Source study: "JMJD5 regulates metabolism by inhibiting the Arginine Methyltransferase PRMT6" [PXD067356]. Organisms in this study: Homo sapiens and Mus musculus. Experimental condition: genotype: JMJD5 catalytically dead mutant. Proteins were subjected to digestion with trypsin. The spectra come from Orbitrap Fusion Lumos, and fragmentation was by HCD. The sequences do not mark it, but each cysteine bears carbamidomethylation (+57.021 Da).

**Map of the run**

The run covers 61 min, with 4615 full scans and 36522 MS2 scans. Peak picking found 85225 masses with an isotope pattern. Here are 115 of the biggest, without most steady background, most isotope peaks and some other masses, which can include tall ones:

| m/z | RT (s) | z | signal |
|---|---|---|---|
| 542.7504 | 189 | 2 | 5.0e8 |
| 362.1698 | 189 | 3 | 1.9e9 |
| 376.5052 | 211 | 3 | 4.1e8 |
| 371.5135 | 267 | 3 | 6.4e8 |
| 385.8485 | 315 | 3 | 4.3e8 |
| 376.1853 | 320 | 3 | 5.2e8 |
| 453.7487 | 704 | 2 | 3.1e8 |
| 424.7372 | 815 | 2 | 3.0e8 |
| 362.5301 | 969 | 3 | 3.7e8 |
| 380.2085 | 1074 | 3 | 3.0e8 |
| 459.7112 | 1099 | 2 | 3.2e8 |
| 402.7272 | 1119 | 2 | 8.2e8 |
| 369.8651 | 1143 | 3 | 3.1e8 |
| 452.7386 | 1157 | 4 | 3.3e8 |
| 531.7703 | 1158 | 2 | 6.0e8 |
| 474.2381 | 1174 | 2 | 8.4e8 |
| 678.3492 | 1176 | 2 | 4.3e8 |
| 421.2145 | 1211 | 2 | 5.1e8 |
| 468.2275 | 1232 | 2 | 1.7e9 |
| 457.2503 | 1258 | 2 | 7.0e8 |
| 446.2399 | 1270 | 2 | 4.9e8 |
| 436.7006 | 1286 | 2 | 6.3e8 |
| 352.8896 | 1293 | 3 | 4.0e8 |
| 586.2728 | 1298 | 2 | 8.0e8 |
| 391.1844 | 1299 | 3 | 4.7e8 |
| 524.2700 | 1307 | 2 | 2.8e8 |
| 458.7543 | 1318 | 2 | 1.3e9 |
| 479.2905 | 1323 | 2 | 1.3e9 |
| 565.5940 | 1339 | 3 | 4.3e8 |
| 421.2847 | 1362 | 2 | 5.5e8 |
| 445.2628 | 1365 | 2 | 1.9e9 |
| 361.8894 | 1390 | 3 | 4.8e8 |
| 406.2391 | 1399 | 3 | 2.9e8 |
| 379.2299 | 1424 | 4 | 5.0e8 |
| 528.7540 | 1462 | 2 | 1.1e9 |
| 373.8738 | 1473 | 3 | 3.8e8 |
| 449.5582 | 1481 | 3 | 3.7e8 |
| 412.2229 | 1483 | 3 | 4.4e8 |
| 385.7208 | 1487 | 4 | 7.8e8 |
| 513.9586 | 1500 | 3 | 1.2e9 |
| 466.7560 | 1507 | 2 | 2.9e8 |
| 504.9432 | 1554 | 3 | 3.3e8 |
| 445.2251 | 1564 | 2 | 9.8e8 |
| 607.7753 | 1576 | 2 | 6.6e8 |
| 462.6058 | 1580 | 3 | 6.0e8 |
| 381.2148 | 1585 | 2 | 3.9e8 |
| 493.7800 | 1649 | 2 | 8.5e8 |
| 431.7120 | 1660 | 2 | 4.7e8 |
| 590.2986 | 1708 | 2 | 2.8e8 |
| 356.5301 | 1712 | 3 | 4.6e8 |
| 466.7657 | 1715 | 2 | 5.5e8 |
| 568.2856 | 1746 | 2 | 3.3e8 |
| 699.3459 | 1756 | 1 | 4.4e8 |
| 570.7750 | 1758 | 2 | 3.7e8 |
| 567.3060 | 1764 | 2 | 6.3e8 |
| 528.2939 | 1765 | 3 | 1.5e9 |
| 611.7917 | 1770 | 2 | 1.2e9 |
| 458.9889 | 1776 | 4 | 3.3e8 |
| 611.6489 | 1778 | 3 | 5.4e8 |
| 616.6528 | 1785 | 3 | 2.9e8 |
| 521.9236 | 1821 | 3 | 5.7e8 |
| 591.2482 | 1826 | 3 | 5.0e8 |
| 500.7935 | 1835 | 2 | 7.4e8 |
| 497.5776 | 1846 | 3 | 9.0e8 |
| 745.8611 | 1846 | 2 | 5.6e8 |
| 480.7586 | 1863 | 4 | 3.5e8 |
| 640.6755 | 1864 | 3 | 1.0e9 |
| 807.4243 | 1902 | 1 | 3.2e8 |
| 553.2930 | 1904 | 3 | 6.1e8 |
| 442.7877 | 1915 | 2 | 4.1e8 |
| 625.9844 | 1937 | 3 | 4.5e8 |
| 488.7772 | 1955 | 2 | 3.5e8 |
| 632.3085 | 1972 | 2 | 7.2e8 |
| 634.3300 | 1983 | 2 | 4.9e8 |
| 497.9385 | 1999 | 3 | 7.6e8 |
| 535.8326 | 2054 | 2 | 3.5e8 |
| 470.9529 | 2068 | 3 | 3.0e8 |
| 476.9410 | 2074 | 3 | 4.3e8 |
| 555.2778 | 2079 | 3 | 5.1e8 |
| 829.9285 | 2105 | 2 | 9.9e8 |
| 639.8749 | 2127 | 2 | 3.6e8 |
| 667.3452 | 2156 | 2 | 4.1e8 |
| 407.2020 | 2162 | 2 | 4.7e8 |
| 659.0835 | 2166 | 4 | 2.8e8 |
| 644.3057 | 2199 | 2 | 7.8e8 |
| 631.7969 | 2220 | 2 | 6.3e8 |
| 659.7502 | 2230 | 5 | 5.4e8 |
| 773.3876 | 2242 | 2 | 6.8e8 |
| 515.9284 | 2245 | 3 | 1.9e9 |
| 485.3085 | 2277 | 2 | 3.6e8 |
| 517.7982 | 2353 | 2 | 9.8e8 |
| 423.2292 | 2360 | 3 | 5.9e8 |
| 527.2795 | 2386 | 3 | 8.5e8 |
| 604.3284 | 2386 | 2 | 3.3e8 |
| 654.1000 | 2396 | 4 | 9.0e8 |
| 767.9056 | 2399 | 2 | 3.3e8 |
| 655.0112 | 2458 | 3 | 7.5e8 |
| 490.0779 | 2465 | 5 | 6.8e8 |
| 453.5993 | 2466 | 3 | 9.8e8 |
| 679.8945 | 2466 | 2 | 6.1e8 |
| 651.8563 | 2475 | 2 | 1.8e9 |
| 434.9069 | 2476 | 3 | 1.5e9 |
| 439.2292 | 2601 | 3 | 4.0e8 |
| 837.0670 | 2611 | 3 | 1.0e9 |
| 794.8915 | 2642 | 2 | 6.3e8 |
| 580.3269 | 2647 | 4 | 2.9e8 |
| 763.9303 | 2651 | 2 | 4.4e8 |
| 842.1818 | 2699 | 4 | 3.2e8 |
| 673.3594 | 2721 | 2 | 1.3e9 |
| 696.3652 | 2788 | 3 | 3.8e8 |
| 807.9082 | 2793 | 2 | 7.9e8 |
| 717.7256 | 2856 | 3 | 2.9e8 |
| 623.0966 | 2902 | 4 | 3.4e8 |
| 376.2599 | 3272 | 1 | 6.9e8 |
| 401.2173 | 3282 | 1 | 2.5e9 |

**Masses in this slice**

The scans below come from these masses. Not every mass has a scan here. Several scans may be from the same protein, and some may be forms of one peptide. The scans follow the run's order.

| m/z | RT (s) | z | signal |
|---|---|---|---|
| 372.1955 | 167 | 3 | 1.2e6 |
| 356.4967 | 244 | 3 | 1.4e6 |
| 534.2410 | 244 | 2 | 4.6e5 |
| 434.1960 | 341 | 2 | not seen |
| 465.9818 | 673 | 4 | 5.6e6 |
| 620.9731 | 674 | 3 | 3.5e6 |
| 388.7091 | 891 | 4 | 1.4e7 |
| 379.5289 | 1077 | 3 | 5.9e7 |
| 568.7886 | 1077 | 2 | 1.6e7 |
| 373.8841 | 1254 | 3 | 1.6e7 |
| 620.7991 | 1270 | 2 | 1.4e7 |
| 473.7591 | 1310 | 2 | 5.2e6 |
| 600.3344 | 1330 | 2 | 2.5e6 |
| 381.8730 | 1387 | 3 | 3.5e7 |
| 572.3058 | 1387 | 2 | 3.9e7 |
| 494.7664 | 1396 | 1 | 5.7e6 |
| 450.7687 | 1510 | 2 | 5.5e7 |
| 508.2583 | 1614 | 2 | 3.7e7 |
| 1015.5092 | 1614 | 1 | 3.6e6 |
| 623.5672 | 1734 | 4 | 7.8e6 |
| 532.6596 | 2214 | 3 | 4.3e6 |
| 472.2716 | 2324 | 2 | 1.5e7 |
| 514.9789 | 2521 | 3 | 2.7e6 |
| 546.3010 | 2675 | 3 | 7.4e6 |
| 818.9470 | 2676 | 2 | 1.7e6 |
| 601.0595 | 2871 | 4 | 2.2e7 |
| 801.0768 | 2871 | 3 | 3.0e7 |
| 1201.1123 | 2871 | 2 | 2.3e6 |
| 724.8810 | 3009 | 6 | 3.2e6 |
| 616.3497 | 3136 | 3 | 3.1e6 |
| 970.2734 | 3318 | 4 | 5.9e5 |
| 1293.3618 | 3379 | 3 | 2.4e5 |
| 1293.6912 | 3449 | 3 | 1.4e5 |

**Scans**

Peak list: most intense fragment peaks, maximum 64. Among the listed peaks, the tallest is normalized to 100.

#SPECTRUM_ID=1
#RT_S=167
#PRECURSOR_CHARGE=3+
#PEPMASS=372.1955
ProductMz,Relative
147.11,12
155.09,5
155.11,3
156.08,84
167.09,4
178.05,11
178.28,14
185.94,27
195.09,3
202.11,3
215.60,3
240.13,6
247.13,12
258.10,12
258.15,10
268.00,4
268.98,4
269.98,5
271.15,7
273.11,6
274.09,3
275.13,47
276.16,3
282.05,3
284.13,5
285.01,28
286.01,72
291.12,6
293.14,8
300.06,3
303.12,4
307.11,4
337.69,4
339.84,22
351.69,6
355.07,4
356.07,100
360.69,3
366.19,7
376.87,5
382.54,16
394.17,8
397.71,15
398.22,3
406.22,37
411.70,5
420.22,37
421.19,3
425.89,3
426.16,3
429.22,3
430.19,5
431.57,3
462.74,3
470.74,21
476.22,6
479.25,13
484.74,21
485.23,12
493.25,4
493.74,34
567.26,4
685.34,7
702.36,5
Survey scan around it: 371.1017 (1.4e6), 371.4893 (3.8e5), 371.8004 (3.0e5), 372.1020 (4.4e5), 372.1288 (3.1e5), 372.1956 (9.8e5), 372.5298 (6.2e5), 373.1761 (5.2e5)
Peak labels: b_8++ (420.22), b_9++ (484.74), y_1 (147.11), y_2-H2O (258.15), b_7-NH3 (685.34), p-H2O+++ (366.19), b_9-NH3++ (476.22), b_7++ (351.69), b_8-NH3++ (411.70), b_7 (702.36), y_2 (276.16)
Potential peptides:
#1 GSRTSRGHEK [90%]
Protein: Nuclear speckle splicing regulatory protein 1 (NSRP1, Q9H0G5)

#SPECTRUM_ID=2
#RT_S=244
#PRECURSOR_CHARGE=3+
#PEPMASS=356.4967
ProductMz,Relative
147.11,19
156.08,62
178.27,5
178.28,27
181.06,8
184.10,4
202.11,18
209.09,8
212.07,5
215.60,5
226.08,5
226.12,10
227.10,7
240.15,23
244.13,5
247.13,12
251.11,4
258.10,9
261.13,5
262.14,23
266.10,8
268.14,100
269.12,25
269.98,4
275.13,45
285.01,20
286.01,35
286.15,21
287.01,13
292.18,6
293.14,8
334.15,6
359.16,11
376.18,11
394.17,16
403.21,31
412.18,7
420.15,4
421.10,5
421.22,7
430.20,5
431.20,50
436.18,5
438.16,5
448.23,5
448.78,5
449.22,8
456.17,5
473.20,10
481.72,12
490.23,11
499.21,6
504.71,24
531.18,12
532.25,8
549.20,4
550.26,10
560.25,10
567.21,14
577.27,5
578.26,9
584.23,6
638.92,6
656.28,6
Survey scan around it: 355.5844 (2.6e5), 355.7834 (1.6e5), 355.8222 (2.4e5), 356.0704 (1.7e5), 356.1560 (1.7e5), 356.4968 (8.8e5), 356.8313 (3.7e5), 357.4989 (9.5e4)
Peak labels: b_2-H2O (268.14), b_3-H2O (431.20), b_2-NH3 (269.12), y_2 (262.14), b_2 (286.15), y_1 (147.11), y_4 (490.23), y_3-NH3 (359.16), y_3 (376.18), b_4-H2O (560.25), y_4-NH3 (473.20), a_4 (550.26), b_4 (578.26), b_3 (449.22), a_3 (421.22), y_2-H2O (244.13)
Potential peptides:
#1 ERYENNDK [99%]
Protein: Nuclear speckle splicing regulatory protein 1 (NSRP1, Q9H0G5)

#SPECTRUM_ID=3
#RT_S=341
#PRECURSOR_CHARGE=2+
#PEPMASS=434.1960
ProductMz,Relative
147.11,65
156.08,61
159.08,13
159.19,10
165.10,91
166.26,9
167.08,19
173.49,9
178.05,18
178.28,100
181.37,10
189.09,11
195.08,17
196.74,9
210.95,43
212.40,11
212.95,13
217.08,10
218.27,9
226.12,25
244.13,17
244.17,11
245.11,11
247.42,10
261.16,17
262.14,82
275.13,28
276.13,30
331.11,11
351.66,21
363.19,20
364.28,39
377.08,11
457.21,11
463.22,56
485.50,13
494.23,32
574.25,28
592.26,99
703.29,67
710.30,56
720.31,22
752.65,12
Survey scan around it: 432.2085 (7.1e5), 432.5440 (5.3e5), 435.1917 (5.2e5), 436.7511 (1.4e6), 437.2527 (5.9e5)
Peak labels: y_5 (592.26), y_2 (262.14), y_6-NH3 (703.29), y_1 (147.11), y_4 (463.22), b_2 (276.13), y_5-H2O (574.25), y_6 (720.31), y_6-H2O++ (351.66), y_2-H2O (244.13), y_2-NH3 (245.11)
Potential peptides:
#1 FQESNDK [95%]
Protein: Anaphase-promoting complex subunit 1 (ANAPC1, Q9H1A4)

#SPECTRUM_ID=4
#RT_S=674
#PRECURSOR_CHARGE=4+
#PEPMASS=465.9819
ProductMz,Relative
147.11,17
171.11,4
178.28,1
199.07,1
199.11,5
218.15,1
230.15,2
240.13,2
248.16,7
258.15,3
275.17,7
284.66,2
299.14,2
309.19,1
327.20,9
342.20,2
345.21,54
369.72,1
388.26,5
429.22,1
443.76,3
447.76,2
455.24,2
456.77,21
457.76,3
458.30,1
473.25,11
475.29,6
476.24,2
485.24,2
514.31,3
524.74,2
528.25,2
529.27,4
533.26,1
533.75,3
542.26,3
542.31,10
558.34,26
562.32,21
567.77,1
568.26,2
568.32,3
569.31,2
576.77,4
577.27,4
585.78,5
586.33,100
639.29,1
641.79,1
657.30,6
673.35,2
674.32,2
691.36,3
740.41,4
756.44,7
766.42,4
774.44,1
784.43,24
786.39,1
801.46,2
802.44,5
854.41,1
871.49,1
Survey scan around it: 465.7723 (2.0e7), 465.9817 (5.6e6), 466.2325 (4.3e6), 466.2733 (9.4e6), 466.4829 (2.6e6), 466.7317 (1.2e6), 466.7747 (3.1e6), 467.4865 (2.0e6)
Peak labels: y_6 (562.32), y_1 (147.11), y_3 (275.17), b_5 (657.30), y_5 (475.29), b_10++ (585.78), y_4 (388.26), b_10-NH3++ (577.27), b_10-H2O++ (576.77), b_9-NH3++ (533.75), b_9++ (542.26), y_3-NH3 (258.15), y_7 (691.36), b_8++ (485.24), b_4 (528.25), b_8-H2O++ (476.24), y_7-H2O (673.35), int(PSN) (299.14), y_2 (218.15), b_11-NH3++ (641.79), b_5-H2O (639.29), b_9-H2O++ (533.26)
Potential peptides:
#1 ERNQEKPSNSESSLGAK [99%]
Protein: Nuclear speckle splicing regulatory protein 1 (NSRP1, Q9H0G5)

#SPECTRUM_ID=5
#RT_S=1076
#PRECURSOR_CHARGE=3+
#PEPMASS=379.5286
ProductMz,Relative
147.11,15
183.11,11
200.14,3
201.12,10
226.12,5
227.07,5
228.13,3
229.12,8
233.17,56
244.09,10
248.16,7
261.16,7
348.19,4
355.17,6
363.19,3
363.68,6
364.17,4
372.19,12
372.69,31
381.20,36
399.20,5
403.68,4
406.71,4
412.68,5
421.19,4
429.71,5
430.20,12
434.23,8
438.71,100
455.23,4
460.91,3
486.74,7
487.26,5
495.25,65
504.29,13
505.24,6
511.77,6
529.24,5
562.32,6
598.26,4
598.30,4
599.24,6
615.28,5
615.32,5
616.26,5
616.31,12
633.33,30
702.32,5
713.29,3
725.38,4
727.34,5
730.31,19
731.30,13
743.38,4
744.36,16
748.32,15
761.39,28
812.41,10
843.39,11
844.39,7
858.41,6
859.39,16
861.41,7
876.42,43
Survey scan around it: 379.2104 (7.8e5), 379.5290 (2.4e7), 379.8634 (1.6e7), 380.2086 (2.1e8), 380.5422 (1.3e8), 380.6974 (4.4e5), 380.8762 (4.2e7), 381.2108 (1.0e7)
Peak labels: b_7++ (438.71), y_8++ (495.25), a_2 (233.17), b_7 (876.42), y_6++ (381.20), y_6-NH3++ (372.69), y_5 (633.33), y_6 (761.39), b_7-NH3 (859.39), y_6-NH3 (744.36), y_1 (147.11), y_4 (504.29), y_6-H2O++ (372.19), b_7-NH3++ (430.20), y_5-NH3 (616.31), int(DQ) (244.09), int(LD-CO) (201.12), int(LD) (229.12), y_8-NH3++ (486.74), b_2 (261.16), b_7-H2O (858.41), b_5-NH3 (616.26), b_7-H2O++ (429.71), b_5-H2O (615.28), y_4-NH3 (487.26), int(DQER) (529.24), y_5-H2O (615.32), y_3 (348.19), y_6-H2O (743.38)
Potential peptides:
#1 FLDQERSNK [99%]
Protein: Nuclear speckle splicing regulatory protein 1 (NSRP1, Q9H0G5)
Another precursor seems to contribute: VQVSYKGETK [z=3] - b_2 (228.13), y_2 (248.16), y_4 (434.23), y_5 (562.32), y_6 (725.38), y_7 (812.41)

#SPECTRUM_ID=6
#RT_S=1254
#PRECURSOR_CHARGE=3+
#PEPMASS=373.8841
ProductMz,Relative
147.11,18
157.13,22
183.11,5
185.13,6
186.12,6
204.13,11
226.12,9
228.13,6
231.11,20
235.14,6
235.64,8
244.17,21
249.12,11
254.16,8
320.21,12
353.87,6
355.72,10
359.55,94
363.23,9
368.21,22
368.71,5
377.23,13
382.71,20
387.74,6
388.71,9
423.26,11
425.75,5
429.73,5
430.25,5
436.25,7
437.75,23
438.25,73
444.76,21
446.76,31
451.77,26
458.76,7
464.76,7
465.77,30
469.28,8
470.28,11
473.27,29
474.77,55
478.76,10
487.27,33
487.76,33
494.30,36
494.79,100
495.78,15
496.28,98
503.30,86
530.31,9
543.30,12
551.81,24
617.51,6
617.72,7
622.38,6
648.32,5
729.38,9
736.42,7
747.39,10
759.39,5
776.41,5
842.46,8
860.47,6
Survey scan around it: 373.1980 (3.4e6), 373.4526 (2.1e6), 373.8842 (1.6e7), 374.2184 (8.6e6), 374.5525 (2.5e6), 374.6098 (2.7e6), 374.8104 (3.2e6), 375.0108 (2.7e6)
Peak labels: none made
Potential peptides: no reliable match

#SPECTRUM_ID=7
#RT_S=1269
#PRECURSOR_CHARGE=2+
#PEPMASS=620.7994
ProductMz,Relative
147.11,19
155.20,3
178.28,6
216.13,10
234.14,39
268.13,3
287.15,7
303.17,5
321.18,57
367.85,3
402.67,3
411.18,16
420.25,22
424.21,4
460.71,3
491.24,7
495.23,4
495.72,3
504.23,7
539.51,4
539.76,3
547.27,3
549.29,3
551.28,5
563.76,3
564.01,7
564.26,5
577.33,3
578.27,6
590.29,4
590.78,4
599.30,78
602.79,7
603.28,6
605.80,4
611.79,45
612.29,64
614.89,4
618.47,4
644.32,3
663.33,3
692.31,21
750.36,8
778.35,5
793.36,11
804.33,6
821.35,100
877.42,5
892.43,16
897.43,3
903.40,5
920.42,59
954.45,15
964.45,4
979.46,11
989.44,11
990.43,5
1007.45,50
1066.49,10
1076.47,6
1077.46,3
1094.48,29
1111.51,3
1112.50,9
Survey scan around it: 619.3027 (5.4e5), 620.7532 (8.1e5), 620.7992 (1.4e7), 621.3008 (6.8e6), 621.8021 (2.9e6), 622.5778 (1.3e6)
Peak labels: b_7 (821.35), p-NH3++ (612.29), b_8 (920.42), y_3 (321.18), b_9 (1007.45), p-H2O++ (611.79), y_2 (234.14), b_10 (1094.48), y_4 (420.25), b_6 (692.31), y_1 (147.11), a_8 (892.43), b_7++ (411.18), y_9 (954.45), a_7 (793.36), a_9 (979.46), b_9-H2O (989.44), y_2-H2O (216.13), a_10 (1066.49), y_7 (750.36), b_2 (287.15), b_9++ (504.23), b_4 (491.24), b_5 (578.27), b_7-NH3 (804.33), b_10-H2O (1076.47), b_8-NH3 (903.40), y_3-H2O (303.17), b_9-NH3 (990.43), b_9-H2O++ (495.23), y_5 (549.29), y_6 (663.33), b_10-NH3 (1077.46), b_7-NH3++ (402.67), y_8 (897.43), y_10-NH3++ (547.27), b_9-NH3++ (495.72), b_8++ (460.71)
Potential peptides:
#1 [Carbamyl]-SRGFSNEVSSK [80%]
Protein: Nuclear speckle splicing regulatory protein 1 (NSRP1, Q9H0G5), if the peptide is right

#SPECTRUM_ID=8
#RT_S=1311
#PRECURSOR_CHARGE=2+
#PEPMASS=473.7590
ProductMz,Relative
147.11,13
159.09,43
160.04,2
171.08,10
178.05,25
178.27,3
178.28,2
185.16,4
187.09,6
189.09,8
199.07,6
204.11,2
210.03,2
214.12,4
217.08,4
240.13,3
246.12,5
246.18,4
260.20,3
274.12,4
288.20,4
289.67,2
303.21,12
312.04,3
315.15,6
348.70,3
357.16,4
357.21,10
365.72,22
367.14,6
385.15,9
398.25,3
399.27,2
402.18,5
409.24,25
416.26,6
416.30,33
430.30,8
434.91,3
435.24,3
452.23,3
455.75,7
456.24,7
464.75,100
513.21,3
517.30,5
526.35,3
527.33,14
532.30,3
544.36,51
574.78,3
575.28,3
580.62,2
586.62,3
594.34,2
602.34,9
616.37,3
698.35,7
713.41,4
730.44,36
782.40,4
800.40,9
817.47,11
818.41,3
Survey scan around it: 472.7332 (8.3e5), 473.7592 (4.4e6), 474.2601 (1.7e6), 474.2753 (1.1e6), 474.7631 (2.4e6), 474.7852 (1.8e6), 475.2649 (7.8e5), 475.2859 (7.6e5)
Peak labels: p-H2O++ (464.75), y_4 (544.36), imm(W) (159.09), y_5 (730.44), y_3 (416.30), y_6++ (409.24), y_5++ (365.72), y_4-NH3 (527.33), y_1 (147.11), y_2 (303.21), y_6 (817.47), y_5-NH3++ (357.21), b_6 (800.40), b_3-H2O (385.15), a_2 (189.09), b_2-H2O (199.07), int(WQ) (315.15), int(SW-CO) (246.12), int(SWQ) (402.18), b_6-H2O (782.40), y_5-NH3 (713.41), int(SW) (274.12), b_2 (217.08), int(QLR) (398.25), y_4-H2O (526.35), b_4-H2O (513.21), y_3-NH3 (399.27)
Potential peptides:
#1 ESWQLRK [99%]
Protein: Anaphase-promoting complex subunit 1 (ANAPC1, Q9H1A4)

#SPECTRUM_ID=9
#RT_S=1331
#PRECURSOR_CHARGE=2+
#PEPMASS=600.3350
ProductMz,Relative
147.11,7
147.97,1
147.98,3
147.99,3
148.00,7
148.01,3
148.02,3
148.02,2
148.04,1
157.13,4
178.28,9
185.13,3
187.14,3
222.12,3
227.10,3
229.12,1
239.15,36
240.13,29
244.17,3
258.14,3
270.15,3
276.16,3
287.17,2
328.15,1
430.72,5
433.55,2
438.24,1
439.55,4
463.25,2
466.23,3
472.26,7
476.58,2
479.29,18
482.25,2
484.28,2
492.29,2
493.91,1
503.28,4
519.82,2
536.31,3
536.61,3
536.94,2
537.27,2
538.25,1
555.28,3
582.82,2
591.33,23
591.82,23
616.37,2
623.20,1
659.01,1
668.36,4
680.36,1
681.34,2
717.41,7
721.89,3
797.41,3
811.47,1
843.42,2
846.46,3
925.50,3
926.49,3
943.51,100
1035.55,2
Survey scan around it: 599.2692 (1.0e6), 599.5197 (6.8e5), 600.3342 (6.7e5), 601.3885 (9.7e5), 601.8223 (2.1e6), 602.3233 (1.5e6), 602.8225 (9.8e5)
Peak labels: y_8 (943.51), b_2-H2O (239.15), b_2-NH3 (240.13), p-H2O++ (591.33), p-NH3++ (591.82), y_8++ (472.26), y_6 (717.41), y_1 (147.11), int(PETLNL) (668.36), y_4 (503.28), y_7 (846.46), b_4-NH3 (466.23), y_8-NH3 (926.49), y_9++ (536.31), int(PETLN) (555.28), y_2 (276.16), int(PE) (227.10), y_8-H2O (925.50), y_2-H2O (258.14), y_5 (616.37), b_9-H2O (1035.55), y_8-H2O++ (463.25), int(PET) (328.15), b_6-NH3 (680.36)
Potential peptides:
#1 QKPETLNLEK [99%]
Protein: Spindle and centriole-associated protein 1 (SPICE1, Q8N0Z3)

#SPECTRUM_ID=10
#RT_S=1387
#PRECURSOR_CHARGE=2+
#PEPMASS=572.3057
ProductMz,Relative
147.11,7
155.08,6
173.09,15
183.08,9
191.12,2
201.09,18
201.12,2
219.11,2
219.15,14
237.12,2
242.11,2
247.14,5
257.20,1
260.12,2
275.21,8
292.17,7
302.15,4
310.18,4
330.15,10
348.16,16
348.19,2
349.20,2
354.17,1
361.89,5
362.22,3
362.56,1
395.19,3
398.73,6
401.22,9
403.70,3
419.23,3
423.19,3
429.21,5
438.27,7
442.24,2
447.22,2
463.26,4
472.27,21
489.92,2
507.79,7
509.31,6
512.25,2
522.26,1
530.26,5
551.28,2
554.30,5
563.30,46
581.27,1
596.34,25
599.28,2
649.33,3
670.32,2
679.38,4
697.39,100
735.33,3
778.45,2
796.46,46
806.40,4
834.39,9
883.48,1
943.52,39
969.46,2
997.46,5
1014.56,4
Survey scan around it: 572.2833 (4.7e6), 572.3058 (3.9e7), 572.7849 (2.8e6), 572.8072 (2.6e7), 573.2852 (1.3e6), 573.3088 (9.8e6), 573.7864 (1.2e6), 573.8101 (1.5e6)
Peak labels: y_6 (697.39), y_7 (796.46), p-H2O++ (563.30), y_8 (943.52), y_5 (596.34), y_8++ (472.27), b_2 (201.09), b_3 (348.16), a_2 (173.09), int(FV-CO) (219.15), b_3-H2O (330.15), b_2-H2O (183.08), y_2 (275.21), y_9++ (507.79), y_1 (147.11), int(YK) (292.17), y_3 (438.27), y_4 (509.31), y_7++ (398.73), b_5-H2O (530.26), int(FV) (247.14), b_4-H2O (429.21), y_6-H2O (679.38), y_8-H2O++ (463.26), y_9 (1014.56), int(TSAY) (423.19), a_4 (419.23), int(TSA-H2O) (242.11), y_7-H2O (778.45), int(VT) (201.12), int(TSA) (260.12), y_6++ (349.20), int(AF-CO) (191.12), b_4 (447.22), int(AF) (219.11), int(FVT) (348.19), y_2-H2O (257.20)
Potential peptides:
#1 EAFVTSAYKK [99%]
Protein: Nuclear speckle splicing regulatory protein 1 (NSRP1, Q9H0G5)

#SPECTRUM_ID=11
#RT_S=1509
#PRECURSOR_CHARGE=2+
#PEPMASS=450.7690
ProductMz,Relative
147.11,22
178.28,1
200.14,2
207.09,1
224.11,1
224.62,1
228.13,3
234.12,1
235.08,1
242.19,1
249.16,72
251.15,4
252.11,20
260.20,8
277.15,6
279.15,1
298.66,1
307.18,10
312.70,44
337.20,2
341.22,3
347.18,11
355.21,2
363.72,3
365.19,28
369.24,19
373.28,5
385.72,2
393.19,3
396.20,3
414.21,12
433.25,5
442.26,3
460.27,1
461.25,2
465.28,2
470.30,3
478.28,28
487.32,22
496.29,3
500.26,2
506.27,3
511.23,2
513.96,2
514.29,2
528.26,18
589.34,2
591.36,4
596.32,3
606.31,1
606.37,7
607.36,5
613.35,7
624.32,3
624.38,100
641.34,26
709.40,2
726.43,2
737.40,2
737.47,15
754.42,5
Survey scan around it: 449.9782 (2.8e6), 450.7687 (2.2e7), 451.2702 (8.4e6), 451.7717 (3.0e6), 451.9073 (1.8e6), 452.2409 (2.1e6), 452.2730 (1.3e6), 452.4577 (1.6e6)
Peak labels: y_5 (624.38), a_2 (249.16), y_5++ (312.70), int(IHNL) (478.28), int(IHN) (365.19), b_5 (641.34), y_1 (147.11), y_4 (487.32), int(HN) (252.11), y_6++ (369.24), b_4 (528.26), y_6 (737.47), b_3 (414.21), y_2 (260.20), a_5 (613.35), b_2 (277.15), b_6 (754.42), y_3 (373.28), y_5-NH3 (607.36), int(IH) (251.15), int(NL) (228.13), int(NLL) (341.22), b_3-H2O (396.20), y_4-NH3 (470.30), p-NH3++ (442.26), a_4 (500.26), a_6 (726.43), int(NL-CO) (200.14), b_4-NH3 (511.23), b_6-NH3 (737.40), y_2-H2O (242.19), int(HN-CO) (224.11)
Potential peptides:
#1 YIHNLLK [99%]
Protein: Nuclear speckle splicing regulatory protein 1 (NSRP1, Q9H0G5) (or a close relative)

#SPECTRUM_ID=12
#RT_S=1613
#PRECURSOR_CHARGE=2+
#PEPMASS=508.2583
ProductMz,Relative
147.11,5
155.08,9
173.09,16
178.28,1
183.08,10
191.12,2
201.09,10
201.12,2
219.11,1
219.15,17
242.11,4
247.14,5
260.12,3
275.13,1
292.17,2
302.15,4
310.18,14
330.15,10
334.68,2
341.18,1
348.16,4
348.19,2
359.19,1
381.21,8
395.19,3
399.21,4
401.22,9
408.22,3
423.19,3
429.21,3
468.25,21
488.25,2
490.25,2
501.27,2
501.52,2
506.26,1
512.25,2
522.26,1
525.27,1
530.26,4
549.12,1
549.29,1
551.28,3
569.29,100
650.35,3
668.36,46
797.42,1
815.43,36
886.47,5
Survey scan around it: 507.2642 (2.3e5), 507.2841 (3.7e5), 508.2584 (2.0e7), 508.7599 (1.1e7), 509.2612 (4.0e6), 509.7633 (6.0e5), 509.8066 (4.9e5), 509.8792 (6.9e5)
Against scan 10, this peptide measures about 128.09 Da lighter. The peaks in common include scan 10's b_2, b_3 and y_1. Shifted by that mass: that scan's y_3 to 310.18 (y_2 here), y_4 to 381.21 (y_3 here), y_5 to 468.25 (y_4 here), y_6 to 569.29 (y_5 here), y_7 to 668.36 (y_6 here).
Peak labels: y_5 (569.29), y_6 (668.36), y_7 (815.43), y_4 (468.25), int(FV-CO) (219.15), a_2 (173.09), y_2 (310.18), b_2 (201.09), b_2-H2O (183.08), b_3-H2O (330.15), y_3 (381.21), y_1 (147.11), y_8 (886.47), int(FV) (247.14), b_5-H2O (530.26), int(TSA-H2O) (242.11), b_3 (348.16), y_7-H2O++ (399.21), int(TSA) (260.12), y_5-H2O (551.28), b_4-H2O (429.21), y_6-H2O (650.35), int(TSAY) (423.19), y_7++ (408.22), int(VT) (201.12), int(AF-CO) (191.12), int(FVT) (348.19), y_2-H2O (292.17), y_6++ (334.68), y_7-H2O (797.42), int(AF) (219.11), int(VTSA) (359.19)
Potential peptides:
#1 EAFVTSAYK [99%]
Protein: Nuclear speckle splicing regulatory protein 1 (NSRP1, Q9H0G5)

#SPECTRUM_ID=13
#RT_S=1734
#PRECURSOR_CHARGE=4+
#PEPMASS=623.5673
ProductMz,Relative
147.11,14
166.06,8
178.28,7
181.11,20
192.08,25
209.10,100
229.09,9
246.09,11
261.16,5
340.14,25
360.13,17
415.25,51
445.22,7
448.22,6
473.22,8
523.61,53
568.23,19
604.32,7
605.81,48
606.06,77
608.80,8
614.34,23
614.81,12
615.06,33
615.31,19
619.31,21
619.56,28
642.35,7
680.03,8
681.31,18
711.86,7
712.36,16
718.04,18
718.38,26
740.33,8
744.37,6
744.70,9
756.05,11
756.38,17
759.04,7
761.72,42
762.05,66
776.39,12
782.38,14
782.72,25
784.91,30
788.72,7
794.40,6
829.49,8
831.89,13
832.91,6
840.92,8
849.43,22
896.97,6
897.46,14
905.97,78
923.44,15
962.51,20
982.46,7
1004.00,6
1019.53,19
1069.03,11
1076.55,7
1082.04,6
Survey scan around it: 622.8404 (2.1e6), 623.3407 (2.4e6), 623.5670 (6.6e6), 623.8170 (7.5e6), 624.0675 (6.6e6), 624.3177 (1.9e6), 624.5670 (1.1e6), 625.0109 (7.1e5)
Peak labels: b_2 (209.10), y_16++ (905.97), y_21++++ M+1 (606.06), y_20+++ M+1 (762.05), y_14+++ (523.61), y_7++ (415.25), y_21++++ (605.81), y_20+++ (761.72), y_14++ (784.91), p-NH3++++ M+1 (619.56), y_19+++ M+1 (718.38), b_21+++ M+1 (782.72), b_3 (340.14), y_15++ (849.43), p-NH3++++ (619.31), a_2 (181.11), y_17++ (962.51), y_18++ (1019.53), b_5 (568.23), b_6 (681.31), y_19+++ (718.04), int(MNN) (360.13), b_8 (923.44), y_1 (147.11), b_21+++ (782.38), y_16-NH3++ (897.46), b_15++ (831.89), int(MN) (246.09), int(NN) (229.09), b_20+++ M+1 (744.70), int(MNNI) (473.22), y_7 (829.49), y_15-NH3++ (840.92), y_18+++ (680.03), b_11-NH3++ (608.80), y_16+++ (604.32), y_19++ (1076.55), b_7 (794.40), y_16-H2O++ (896.97), b_20+++ (744.37), y_2 (261.16)
Potential peptides:
#1 AHMNNIIEPRGEQGDGLRELNK [90%]
Protein: Spindle and centriole-associated protein 1 (SPICE1, Q8N0Z3)

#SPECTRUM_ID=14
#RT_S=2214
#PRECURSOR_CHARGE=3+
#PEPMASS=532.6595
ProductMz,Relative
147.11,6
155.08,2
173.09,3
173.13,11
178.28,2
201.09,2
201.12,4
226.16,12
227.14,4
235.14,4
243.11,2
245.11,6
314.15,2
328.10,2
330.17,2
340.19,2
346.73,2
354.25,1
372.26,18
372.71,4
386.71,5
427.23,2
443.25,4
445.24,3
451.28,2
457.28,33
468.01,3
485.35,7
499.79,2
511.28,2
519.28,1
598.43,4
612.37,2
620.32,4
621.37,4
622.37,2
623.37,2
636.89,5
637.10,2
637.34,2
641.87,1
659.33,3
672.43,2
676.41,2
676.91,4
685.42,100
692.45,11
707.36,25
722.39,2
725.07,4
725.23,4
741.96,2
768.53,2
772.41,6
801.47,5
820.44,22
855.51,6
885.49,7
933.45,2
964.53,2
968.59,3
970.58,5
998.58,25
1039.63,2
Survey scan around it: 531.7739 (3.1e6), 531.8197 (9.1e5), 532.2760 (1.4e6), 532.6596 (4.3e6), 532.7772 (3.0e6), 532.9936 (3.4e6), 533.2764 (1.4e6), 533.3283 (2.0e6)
Peak labels: y_12++ (685.42), y_12+++ (457.28), y_3 (372.26), y_4 (485.35), y_1 (147.11), y_11++ (636.89), y_5 (598.43), b_2 (227.14), y_12-NH3++ (676.91), int(PGRQYG) (659.33), y_7 (768.53), y_13++ (741.96), y_3-H2O (354.25)
Potential peptides:
#1 [Acetyl]-AIPGRQYGLILPKK [99%]
Protein: Nuclear speckle splicing regulatory protein 1 (NSRP1, Q9H0G5)

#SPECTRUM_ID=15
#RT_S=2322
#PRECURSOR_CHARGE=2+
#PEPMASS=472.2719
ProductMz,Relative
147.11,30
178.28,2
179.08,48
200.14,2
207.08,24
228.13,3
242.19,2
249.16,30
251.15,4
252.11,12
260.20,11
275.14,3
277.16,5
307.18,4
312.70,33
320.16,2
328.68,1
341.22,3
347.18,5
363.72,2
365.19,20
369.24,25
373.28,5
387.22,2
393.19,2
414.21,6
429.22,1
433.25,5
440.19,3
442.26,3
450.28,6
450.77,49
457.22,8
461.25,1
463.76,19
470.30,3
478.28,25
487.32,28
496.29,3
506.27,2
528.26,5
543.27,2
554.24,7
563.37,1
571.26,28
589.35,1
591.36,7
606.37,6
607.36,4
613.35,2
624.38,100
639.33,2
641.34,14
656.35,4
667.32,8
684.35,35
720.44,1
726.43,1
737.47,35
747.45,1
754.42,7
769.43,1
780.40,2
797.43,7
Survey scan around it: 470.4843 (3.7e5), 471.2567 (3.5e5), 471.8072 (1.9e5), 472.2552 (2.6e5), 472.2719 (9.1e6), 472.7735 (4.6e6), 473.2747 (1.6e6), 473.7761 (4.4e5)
Compared with scan 11, this peptide measures about 43.01 Da heavier. The peaks in common include that scan's y_1, y_2, y_3, y_4, y_5, y_5++, y_6 and y_6++. Shifted by that mass: that scan's b_2 to 320.16, b_3 to 457.22, b_4 to 571.26, b_5 to 684.35, b_6 to 797.43.
Peak labels: y_5 (624.38), a_1 (179.08), y_6 (737.47), b_5 (684.35), y_5++ (312.70), y_1 (147.11), b_4 (571.26), y_4 (487.32), y_6++ (369.24), int(IHNL) (478.28), b_1 (207.08), int(IHN) (365.19), p-NH3++ (463.76), int(HN) (252.11), y_2 (260.20), b_3 (457.22), b_5-NH3 (667.32), b_4-NH3 (554.24), b_6 (797.43), y_3 (373.28), y_5-NH3 (607.36), a_5 (656.35), int(IH) (251.15), int(NL) (228.13), int(NLL) (341.22), y_4-NH3 (470.30), b_6-NH3 (780.40), b_2 (320.16), y_2-H2O (242.19), a_4 (543.27), int(NL-CO) (200.14), a_3 (429.22), a_6 (769.43), y_6-NH3 (720.44)
Potential peptides:
#1 [Carbamyl]-YIHNLLK [85%]
Protein: Nuclear speckle splicing regulatory protein 1 (NSRP1, Q9H0G5) (or a close relative)

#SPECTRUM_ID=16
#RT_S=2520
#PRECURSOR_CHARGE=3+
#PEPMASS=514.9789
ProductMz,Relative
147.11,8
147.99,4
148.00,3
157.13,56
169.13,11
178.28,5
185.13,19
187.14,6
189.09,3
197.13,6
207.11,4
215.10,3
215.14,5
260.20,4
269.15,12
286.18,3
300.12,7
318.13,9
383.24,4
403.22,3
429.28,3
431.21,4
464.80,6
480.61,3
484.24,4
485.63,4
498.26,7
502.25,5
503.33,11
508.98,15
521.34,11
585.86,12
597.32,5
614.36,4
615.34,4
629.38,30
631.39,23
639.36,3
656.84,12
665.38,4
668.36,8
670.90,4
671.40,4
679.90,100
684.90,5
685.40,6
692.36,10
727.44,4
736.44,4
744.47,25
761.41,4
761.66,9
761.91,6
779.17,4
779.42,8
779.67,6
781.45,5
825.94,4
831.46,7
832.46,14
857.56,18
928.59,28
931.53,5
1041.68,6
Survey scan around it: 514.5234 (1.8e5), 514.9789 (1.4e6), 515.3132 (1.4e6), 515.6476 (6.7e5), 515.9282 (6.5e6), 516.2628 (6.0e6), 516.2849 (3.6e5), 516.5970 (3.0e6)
Peak labels: y_12++ (679.90), a_2 (157.13), y_11++ (629.38), y_8 (928.59), y_6 (744.47), y_5 (631.39), b_2 (185.13), y_7 (857.56), p-H2O+++ (508.98), y_10++ (585.86), y_4 (503.33), y_9++ (521.34), int(TSE) (318.13), y_1 (147.11), b_7-H2O (668.36), int(TSE-H2O) (300.12), y_8++ (464.80), int(LT-CO) (187.14), y_9 (1041.68), int(LT-H2O) (197.13), b_8-H2O (781.45), int(LT) (215.14), b_6-H2O (597.32), b_5 (502.25), b_6 (615.34), y_12-H2O++ M+1 (671.40), y_12-H2O++ (670.90), y_13++ (736.44), y_2 (260.20), int(LTSE) (431.21), y_6-NH3 (727.44), b_5-H2O (484.24), y_5-NH3 (614.36), y_7++ (429.28), b_3 (286.18), int(TS) (189.09)
Potential peptides:
#1 ALTSEIALLQSRLK [99%]
Protein: Dolichyl-diphosphooligosaccharide--protein glycosyltransferase subunit 1 (RPN1, P04843)

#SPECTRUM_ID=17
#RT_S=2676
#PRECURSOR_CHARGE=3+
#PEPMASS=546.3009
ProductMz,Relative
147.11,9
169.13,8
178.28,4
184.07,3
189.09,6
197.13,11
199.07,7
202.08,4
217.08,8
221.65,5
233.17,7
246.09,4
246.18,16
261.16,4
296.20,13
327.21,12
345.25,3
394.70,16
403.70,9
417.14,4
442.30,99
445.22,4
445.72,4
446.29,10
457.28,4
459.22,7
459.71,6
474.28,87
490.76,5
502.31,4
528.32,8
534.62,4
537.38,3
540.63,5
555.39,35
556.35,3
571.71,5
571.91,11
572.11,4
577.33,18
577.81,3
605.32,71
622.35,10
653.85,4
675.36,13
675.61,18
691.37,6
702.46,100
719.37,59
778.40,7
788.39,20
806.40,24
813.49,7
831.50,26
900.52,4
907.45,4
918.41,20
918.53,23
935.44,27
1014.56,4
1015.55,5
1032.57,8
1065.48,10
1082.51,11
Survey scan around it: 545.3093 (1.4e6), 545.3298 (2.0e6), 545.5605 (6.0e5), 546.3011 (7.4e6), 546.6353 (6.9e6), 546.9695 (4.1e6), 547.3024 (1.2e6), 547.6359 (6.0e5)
Peak labels: y_6 (702.46), y_4 (442.30), b_4 (474.28), b_5 (605.32), b_6 (719.37), y_5 (555.39), b_8 (935.44), y_7 (831.50), b_7 (806.40), y_8 (918.53), b_7-H2O (788.39), b_8-NH3 (918.41), a_5 (577.33), y_2 (246.18), b_7-H2O++ (394.70), int(PVV) (296.20), b_3 (327.21), b_9 (1082.51), int(PV) (197.13), a_4 (446.29), b_9-NH3 (1065.48), b_7++ (403.70), y_1 (147.11), int(SE) (217.08), int(PV-CO) (169.13), y_9 (1032.57), b_8-H2O++ (459.22), a_7 (778.40), int(LF-CO) (233.17), y_7-H2O (813.49), int(SE-H2O) (199.07), a_6 (691.37), b_8-NH3++ (459.71), int(SE-CO) (189.09), y_9-NH3 (1015.55), y_4++ (221.65), p-NH3+++ (540.63), int(LF) (261.16), int(MN) (246.09), y_9-H2O (1014.56), a_8 (907.45), int(FLPV) (457.28), int(NS) (202.08), y_8-H2O (900.52), int(NS-H2O) (184.07), y_3 (345.25)
Potential peptides:
#1 RGLFMNSEFLPVVK [99%]
Protein: Anaphase-promoting complex subunit 1 (ANAPC1, Q9H1A4)

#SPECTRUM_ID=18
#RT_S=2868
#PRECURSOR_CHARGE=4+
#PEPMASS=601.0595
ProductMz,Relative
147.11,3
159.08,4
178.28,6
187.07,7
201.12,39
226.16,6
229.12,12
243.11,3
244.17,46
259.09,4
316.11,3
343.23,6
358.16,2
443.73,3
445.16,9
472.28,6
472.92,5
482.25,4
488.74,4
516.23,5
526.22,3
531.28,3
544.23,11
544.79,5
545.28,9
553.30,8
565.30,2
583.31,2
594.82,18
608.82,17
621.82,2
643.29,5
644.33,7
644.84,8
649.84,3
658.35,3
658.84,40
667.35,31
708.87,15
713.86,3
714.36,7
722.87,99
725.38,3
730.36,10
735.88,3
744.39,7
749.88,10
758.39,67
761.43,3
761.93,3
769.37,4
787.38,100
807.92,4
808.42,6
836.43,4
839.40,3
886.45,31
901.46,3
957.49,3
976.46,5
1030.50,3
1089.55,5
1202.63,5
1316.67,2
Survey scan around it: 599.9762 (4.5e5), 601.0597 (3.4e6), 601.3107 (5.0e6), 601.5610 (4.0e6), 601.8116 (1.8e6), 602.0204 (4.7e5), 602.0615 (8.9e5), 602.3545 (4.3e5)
Peak labels: y_7 (787.38), b_12++ (722.87), b_13++ (758.39), y_2 (244.17), b_11++ (658.84), a_2 (201.12), y_8 (886.45), b_2 (229.12), b_13-NH3++ (749.88), y_6 (730.36), int(GEEE) (445.16), b_9++ (545.28), int(GE) (187.07), b_12-NH3++ (714.36), y_2-H2O (226.16), b_14++ M+1 (808.42), y_3 (343.23), y_4 (472.28), b_10 (1202.63), b_8 (976.46), b_9 (1089.55), b_14++ (807.92), b_12+++ (482.25), b_15++ (836.43), int(EE) (259.09), b_8++ (488.74), int(GE-CO) (159.08), y_7-H2O (769.37), y_1 (147.11), int(GEE) (316.11), y_9 (957.49), int(NQ) (243.11), b_11-H2O++ (649.84), b_7 (839.40), y_8++ (443.73), b_12-H2O++ (713.86), int(EEV) (358.16), y_5-H2O (583.31), b_11 (1316.67)
Potential peptides:
#1 DLSGFYRHLLNQAVGEEEVPK [99%]
Protein: Nuclear speckle splicing regulatory protein 1 (NSRP1, Q9H0G5)

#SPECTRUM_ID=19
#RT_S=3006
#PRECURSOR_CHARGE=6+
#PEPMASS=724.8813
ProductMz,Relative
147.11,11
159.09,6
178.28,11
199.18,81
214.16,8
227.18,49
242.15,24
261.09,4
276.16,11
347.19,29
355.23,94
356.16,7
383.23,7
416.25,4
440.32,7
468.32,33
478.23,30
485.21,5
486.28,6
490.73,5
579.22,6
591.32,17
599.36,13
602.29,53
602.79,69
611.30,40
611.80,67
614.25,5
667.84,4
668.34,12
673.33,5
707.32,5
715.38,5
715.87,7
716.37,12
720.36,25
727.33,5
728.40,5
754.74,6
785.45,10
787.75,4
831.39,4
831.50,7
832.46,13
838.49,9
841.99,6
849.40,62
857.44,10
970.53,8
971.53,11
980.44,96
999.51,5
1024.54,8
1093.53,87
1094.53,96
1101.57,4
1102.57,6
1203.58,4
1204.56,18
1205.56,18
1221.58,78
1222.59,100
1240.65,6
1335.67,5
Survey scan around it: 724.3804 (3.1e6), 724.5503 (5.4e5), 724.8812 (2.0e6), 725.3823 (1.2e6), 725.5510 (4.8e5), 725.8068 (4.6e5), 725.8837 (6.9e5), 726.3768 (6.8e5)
Peak labels: b_14++ (832.46), y_2 (276.16), y_1 (147.11), b_18++ (1024.54), y_11 (1240.65), imm(W) (159.09), y_20++ (999.51)
Potential peptides:
#1 HHPNALNLQLRQLQPASELWSSDGAAGLVGSLQEVTIHEK [60%]
Protein: Anaphase-promoting complex subunit 1 (ANAPC1, Q9H1A4), if the peptide is right
Another precursor seems to contribute: LIQLMEEIMAEK [z=2] - b_2 (227.18), y_3 (347.19), b_3 (355.23), b_4 (468.32), y_4 (478.23), y_5 (591.32), b_5 (599.36), y_6 (720.36), b_6 (728.40), y_7 (849.40), b_7 (857.44), b_8 (970.53), y_8 (980.44), y_9 (1093.53), b_9 (1101.57), y_10 (1221.58)

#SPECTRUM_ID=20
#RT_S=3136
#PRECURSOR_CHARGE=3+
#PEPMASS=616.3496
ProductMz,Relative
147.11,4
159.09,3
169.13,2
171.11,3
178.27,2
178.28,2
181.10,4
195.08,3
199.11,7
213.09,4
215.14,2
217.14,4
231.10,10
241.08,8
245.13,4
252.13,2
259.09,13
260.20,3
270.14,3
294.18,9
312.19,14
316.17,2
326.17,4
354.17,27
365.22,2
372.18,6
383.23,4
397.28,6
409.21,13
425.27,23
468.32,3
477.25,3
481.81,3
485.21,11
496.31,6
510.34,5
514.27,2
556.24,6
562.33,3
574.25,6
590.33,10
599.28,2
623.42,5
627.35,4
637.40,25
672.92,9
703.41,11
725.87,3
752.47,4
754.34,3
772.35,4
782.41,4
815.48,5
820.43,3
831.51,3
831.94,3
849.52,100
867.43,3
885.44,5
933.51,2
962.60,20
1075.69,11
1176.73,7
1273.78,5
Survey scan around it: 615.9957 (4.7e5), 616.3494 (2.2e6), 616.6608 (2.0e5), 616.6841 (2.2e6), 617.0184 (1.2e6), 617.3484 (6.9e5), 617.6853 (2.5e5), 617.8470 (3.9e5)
Peak labels: y_7 (849.52), b_3-H2O (354.17), y_11++ (637.40), y_7++ (425.27), y_8 (962.60), int(PTL) (312.19), b_2 (259.09), b_4-H2O (485.21), int(PELHLL) (703.41), y_9 (1075.69), a_2 (231.10), int(PELHL) (590.33), y_12++ (672.92), int(PTL-H2O) (294.18), b_2-H2O (241.08), int(PT) (199.11), y_10 (1176.73), b_5 (574.25), b_5-H2O (556.24), b_3 (372.18), y_11 (1273.78), y_5 (623.42), y_4 (510.34), b_8 (885.44), int(APTL) (383.23), b_7 (772.35), int(PT-H2O) (181.10), y_1 (147.11), int(LM-CO) (217.14), int(LM) (245.13), y_6 (752.47), int(PELH) (477.25), b_8-H2O (867.43), int(PT-CO) (171.11), b_7-H2O (754.34), y_8++ (481.81), y_2 (260.20), y_7-H2O (831.51), int(APT) (270.14), int(TL) (215.14), int(LMA) (316.17), int(APT-H2O) (252.13)
Potential peptides:
#1 EELMAPTLLPELHLLK [99%]
Protein: Anaphase-promoting complex subunit 1 (ANAPC1, Q9H1A4)

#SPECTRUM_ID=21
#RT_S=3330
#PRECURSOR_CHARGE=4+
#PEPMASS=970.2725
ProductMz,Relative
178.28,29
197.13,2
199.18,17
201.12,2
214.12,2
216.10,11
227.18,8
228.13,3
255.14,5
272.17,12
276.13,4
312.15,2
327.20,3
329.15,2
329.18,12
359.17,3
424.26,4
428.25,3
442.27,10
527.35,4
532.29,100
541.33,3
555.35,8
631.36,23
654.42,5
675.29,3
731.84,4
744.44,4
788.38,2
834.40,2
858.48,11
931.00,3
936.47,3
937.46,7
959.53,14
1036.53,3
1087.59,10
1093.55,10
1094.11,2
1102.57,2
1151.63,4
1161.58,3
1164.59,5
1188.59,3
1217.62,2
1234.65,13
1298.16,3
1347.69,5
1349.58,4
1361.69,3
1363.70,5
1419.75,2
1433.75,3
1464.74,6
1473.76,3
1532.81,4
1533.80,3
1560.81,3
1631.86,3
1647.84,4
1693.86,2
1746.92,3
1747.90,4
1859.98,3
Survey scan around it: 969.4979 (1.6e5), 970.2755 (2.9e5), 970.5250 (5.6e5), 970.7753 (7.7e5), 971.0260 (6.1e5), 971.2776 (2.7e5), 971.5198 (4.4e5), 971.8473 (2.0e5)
Peak labels: y_4 (532.29), y_5 (631.36), a_2 (199.18), y_8 (959.53), y_10 (1234.65), y_2 (272.17), int(ISQ) (329.18), int(SQ) (216.10), y_7 (858.48), y_9 (1087.59), b_4 (442.27), b_2 (227.18), b_5 (555.35), y_12 (1464.74), y_2-NH3 (255.14), b_6 (654.42), y_11 (1363.70), a_5 (527.35), int(FQ) (276.13), b_4-H2O (424.26), y_6 (744.44), int(SQIV) (428.25), y_18-H2O++ (1036.53), int(LN) (228.13), y_13-NH3 (1560.81), int(LNV) (327.20), int(NVD) (329.15), y_10-NH3 (1217.62), int(IS) (201.12), int(VP) (197.13), int(NV) (214.12)
Potential peptides:
#1 LISQIVSSITASLRFDGALNVDLTEFQTNLVPYPR [90%]
Protein: Tubulin alpha-1B chain (TUBA1B, P68363) (or a close relative)

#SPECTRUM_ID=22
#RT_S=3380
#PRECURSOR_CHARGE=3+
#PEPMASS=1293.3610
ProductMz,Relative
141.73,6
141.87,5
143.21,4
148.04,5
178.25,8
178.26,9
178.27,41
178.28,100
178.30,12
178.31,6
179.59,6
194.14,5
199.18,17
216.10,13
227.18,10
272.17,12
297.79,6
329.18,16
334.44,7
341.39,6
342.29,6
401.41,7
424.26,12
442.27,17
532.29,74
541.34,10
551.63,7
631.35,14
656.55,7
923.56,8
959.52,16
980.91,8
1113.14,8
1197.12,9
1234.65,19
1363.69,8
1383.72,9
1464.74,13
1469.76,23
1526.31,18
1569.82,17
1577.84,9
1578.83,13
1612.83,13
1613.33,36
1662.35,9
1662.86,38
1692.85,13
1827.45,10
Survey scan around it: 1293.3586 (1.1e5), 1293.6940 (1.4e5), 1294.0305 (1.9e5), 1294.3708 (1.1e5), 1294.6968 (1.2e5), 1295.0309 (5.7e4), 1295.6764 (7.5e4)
The same neutral mass as scan 21, in a different charge state. Recurring here: that scan's b_4, y_2, y_4, y_5, y_8, y_10, y_11 and y_12.
Peak labels: y_4 (532.29), y_29++ M+1 (1613.33), y_10 (1234.65), b_4 (442.27), a_2 (199.18), int(ISQ) (329.18), y_8 (959.52), y_5 (631.35), y_14 (1692.85), y_13 M+1 (1578.83), y_29++ (1612.83), y_12 (1464.74), y_2 (272.17), b_4-H2O (424.26), b_2 (227.18), y_13 (1577.84), y_30++ (1662.35), y_11 (1363.69), b_9-H2O (923.56)
Potential peptides:
#1 LISQIVSSITASLRFDGALNVDLTEFQTNLVPYPR [90%]
Protein: Tubulin alpha-1B chain (TUBA1B, P68363) (or a close relative)

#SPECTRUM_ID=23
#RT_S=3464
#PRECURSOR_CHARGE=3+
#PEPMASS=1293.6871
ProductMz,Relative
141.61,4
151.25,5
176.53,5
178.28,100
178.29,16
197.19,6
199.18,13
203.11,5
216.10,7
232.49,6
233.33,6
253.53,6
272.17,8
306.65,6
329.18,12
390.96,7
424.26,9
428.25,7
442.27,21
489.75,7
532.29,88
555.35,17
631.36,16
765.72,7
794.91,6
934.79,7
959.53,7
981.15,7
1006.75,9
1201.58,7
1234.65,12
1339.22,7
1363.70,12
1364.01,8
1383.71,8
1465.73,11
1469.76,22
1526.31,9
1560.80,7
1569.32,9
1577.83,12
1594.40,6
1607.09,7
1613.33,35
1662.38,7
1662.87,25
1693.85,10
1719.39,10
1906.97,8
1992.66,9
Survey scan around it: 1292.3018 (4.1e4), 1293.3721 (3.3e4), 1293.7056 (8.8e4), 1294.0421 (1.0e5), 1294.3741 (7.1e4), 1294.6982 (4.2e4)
Compared with scan 22, the neutral mass is about 0.98 Da heavier. The peaks in common include that scan's b_4, y_2, y_4, y_5, y_8, y_10, y_11 and y_13. Moved by the same mass, divided by the ion's charge: that scan's y_29++ to 1613.33, y_30++ to 1662.87.
Peak labels: y_4 (532.29), y_29++ (1613.33), y_30++ (1662.87), y_26++ (1469.76), b_4 (442.27), b_5 (555.35), y_5 (631.36), a_2 (199.18), int(ISQ) (329.18), y_10 (1234.65), y_11 (1363.70), y_13 (1577.83), y_31++ (1719.39), y_27++ (1526.31), b_4-H2O (424.26), y_2 (272.17), y_24++ (1383.71), y_16 (1906.97), int(SQIV) (428.25), y_8 (959.53), int(SQ) (216.10), y_13-NH3 (1560.80)
Potential peptides:
#1 LISQIVSSITASLRFDGALN[Deamidated]VDLTEFQTNLVPYPR [60%]
Protein: Tubulin alpha-1B chain (TUBA1B, P68363) (or a close relative), if the peptide is right

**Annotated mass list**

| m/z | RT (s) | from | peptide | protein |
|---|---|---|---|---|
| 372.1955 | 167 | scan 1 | GSRTSRGHEK | NSRP1 |
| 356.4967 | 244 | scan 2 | ERYENNDK | NSRP1 |
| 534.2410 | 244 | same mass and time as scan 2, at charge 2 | ERYENNDK | NSRP1 |
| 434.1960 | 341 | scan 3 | FQESNDK | ANAPC1 |
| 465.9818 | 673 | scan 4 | ERNQEKPSNSESSLGAK | NSRP1 |
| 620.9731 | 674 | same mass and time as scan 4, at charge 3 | ERNQEKPSNSESSLGAK | NSRP1 |
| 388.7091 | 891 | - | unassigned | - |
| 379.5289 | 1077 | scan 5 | FLDQERSNK | NSRP1 |
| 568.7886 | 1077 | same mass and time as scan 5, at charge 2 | FLDQERSNK | NSRP1 |
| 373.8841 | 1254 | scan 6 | unassigned | - |
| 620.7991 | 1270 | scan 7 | [Carbamyl]-SRGFSNEVSSK (uncertain) | NSRP1, if the peptide is right |
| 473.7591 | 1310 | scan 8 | ESWQLRK | ANAPC1 |
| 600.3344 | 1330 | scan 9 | QKPETLNLEK | SPICE1 |
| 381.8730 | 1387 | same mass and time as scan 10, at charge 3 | EAFVTSAYKK | NSRP1 |
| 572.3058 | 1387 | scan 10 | EAFVTSAYKK | NSRP1 |
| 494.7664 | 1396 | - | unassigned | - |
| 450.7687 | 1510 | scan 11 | YIHNLLK | NSRP1 (or a close relative) |
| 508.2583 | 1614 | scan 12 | EAFVTSAYK | NSRP1 |
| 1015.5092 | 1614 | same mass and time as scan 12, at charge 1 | EAFVTSAYK | NSRP1 |
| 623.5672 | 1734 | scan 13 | AHMNNIIEPRGEQGDGLRELNK | SPICE1 |
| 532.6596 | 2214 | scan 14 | [Acetyl]-AIPGRQYGLILPKK | NSRP1 |
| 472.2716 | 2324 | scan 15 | [Carbamyl]-YIHNLLK | NSRP1 (or a close relative) |
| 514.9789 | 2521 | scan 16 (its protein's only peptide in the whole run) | ALTSEIALLQSRLK | RPN1 (rests on one peptide) |
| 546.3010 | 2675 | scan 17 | RGLFMNSEFLPVVK | ANAPC1 |
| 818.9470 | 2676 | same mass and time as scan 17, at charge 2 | RGLFMNSEFLPVVK | ANAPC1 |
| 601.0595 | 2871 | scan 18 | DLSGFYRHLLNQAVGEEEVPK | NSRP1 |
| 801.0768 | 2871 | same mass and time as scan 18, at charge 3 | DLSGFYRHLLNQAVGEEEVPK | NSRP1 |
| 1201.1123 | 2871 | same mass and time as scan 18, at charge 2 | DLSGFYRHLLNQAVGEEEVPK | NSRP1 |
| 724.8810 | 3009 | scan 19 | HHPNALNLQLRQLQPASELWSSDGAAGLVGSLQEVTIHEK (uncertain) | ANAPC1, if the peptide is right |
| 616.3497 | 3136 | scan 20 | EELMAPTLLPELHLLK | ANAPC1 |
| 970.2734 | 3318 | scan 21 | LISQIVSSITASLRFDGALNVDLTEFQTNLVPYPR | TUBA1B (or a close relative) |
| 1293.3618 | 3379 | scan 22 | LISQIVSSITASLRFDGALNVDLTEFQTNLVPYPR | TUBA1B (or a close relative) |
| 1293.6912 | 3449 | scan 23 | LISQIVSSITASLRFDGALN[Deamidated]VDLTEFQTNLVPYPR (uncertain) | TUBA1B (or a close relative), if the peptide is right |

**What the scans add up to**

- Scans 1, 2, 4, 5, 10, 11, 12, 14, 15 and 18: 9 peptides of Nuclear speckle splicing regulatory protein 1 (NSRP1, Q9H0G5). These scans cover residues 2-15, 103-109, 141-150, 179-199, 306-315, 426-433, 466-474 and 483-499 of its 558 residues. 1 of the peptides could also come from a close relative. Scan 7 may belong here too.
- Scans 3, 8, 17 and 20: 4 peptides of Anaphase-promoting complex subunit 1 (ANAPC1, Q9H1A4). These scans cover residues 72-78, 457-463, 1649-1664 and 1836-1849 of its 1944 residues. Scan 19 may belong here too.
- Scans 9 and 13: 2 peptides of Spindle and centriole-associated protein 1 (SPICE1, Q8N0Z3). These scans cover residues 80-89 and 684-705 of its 855 residues.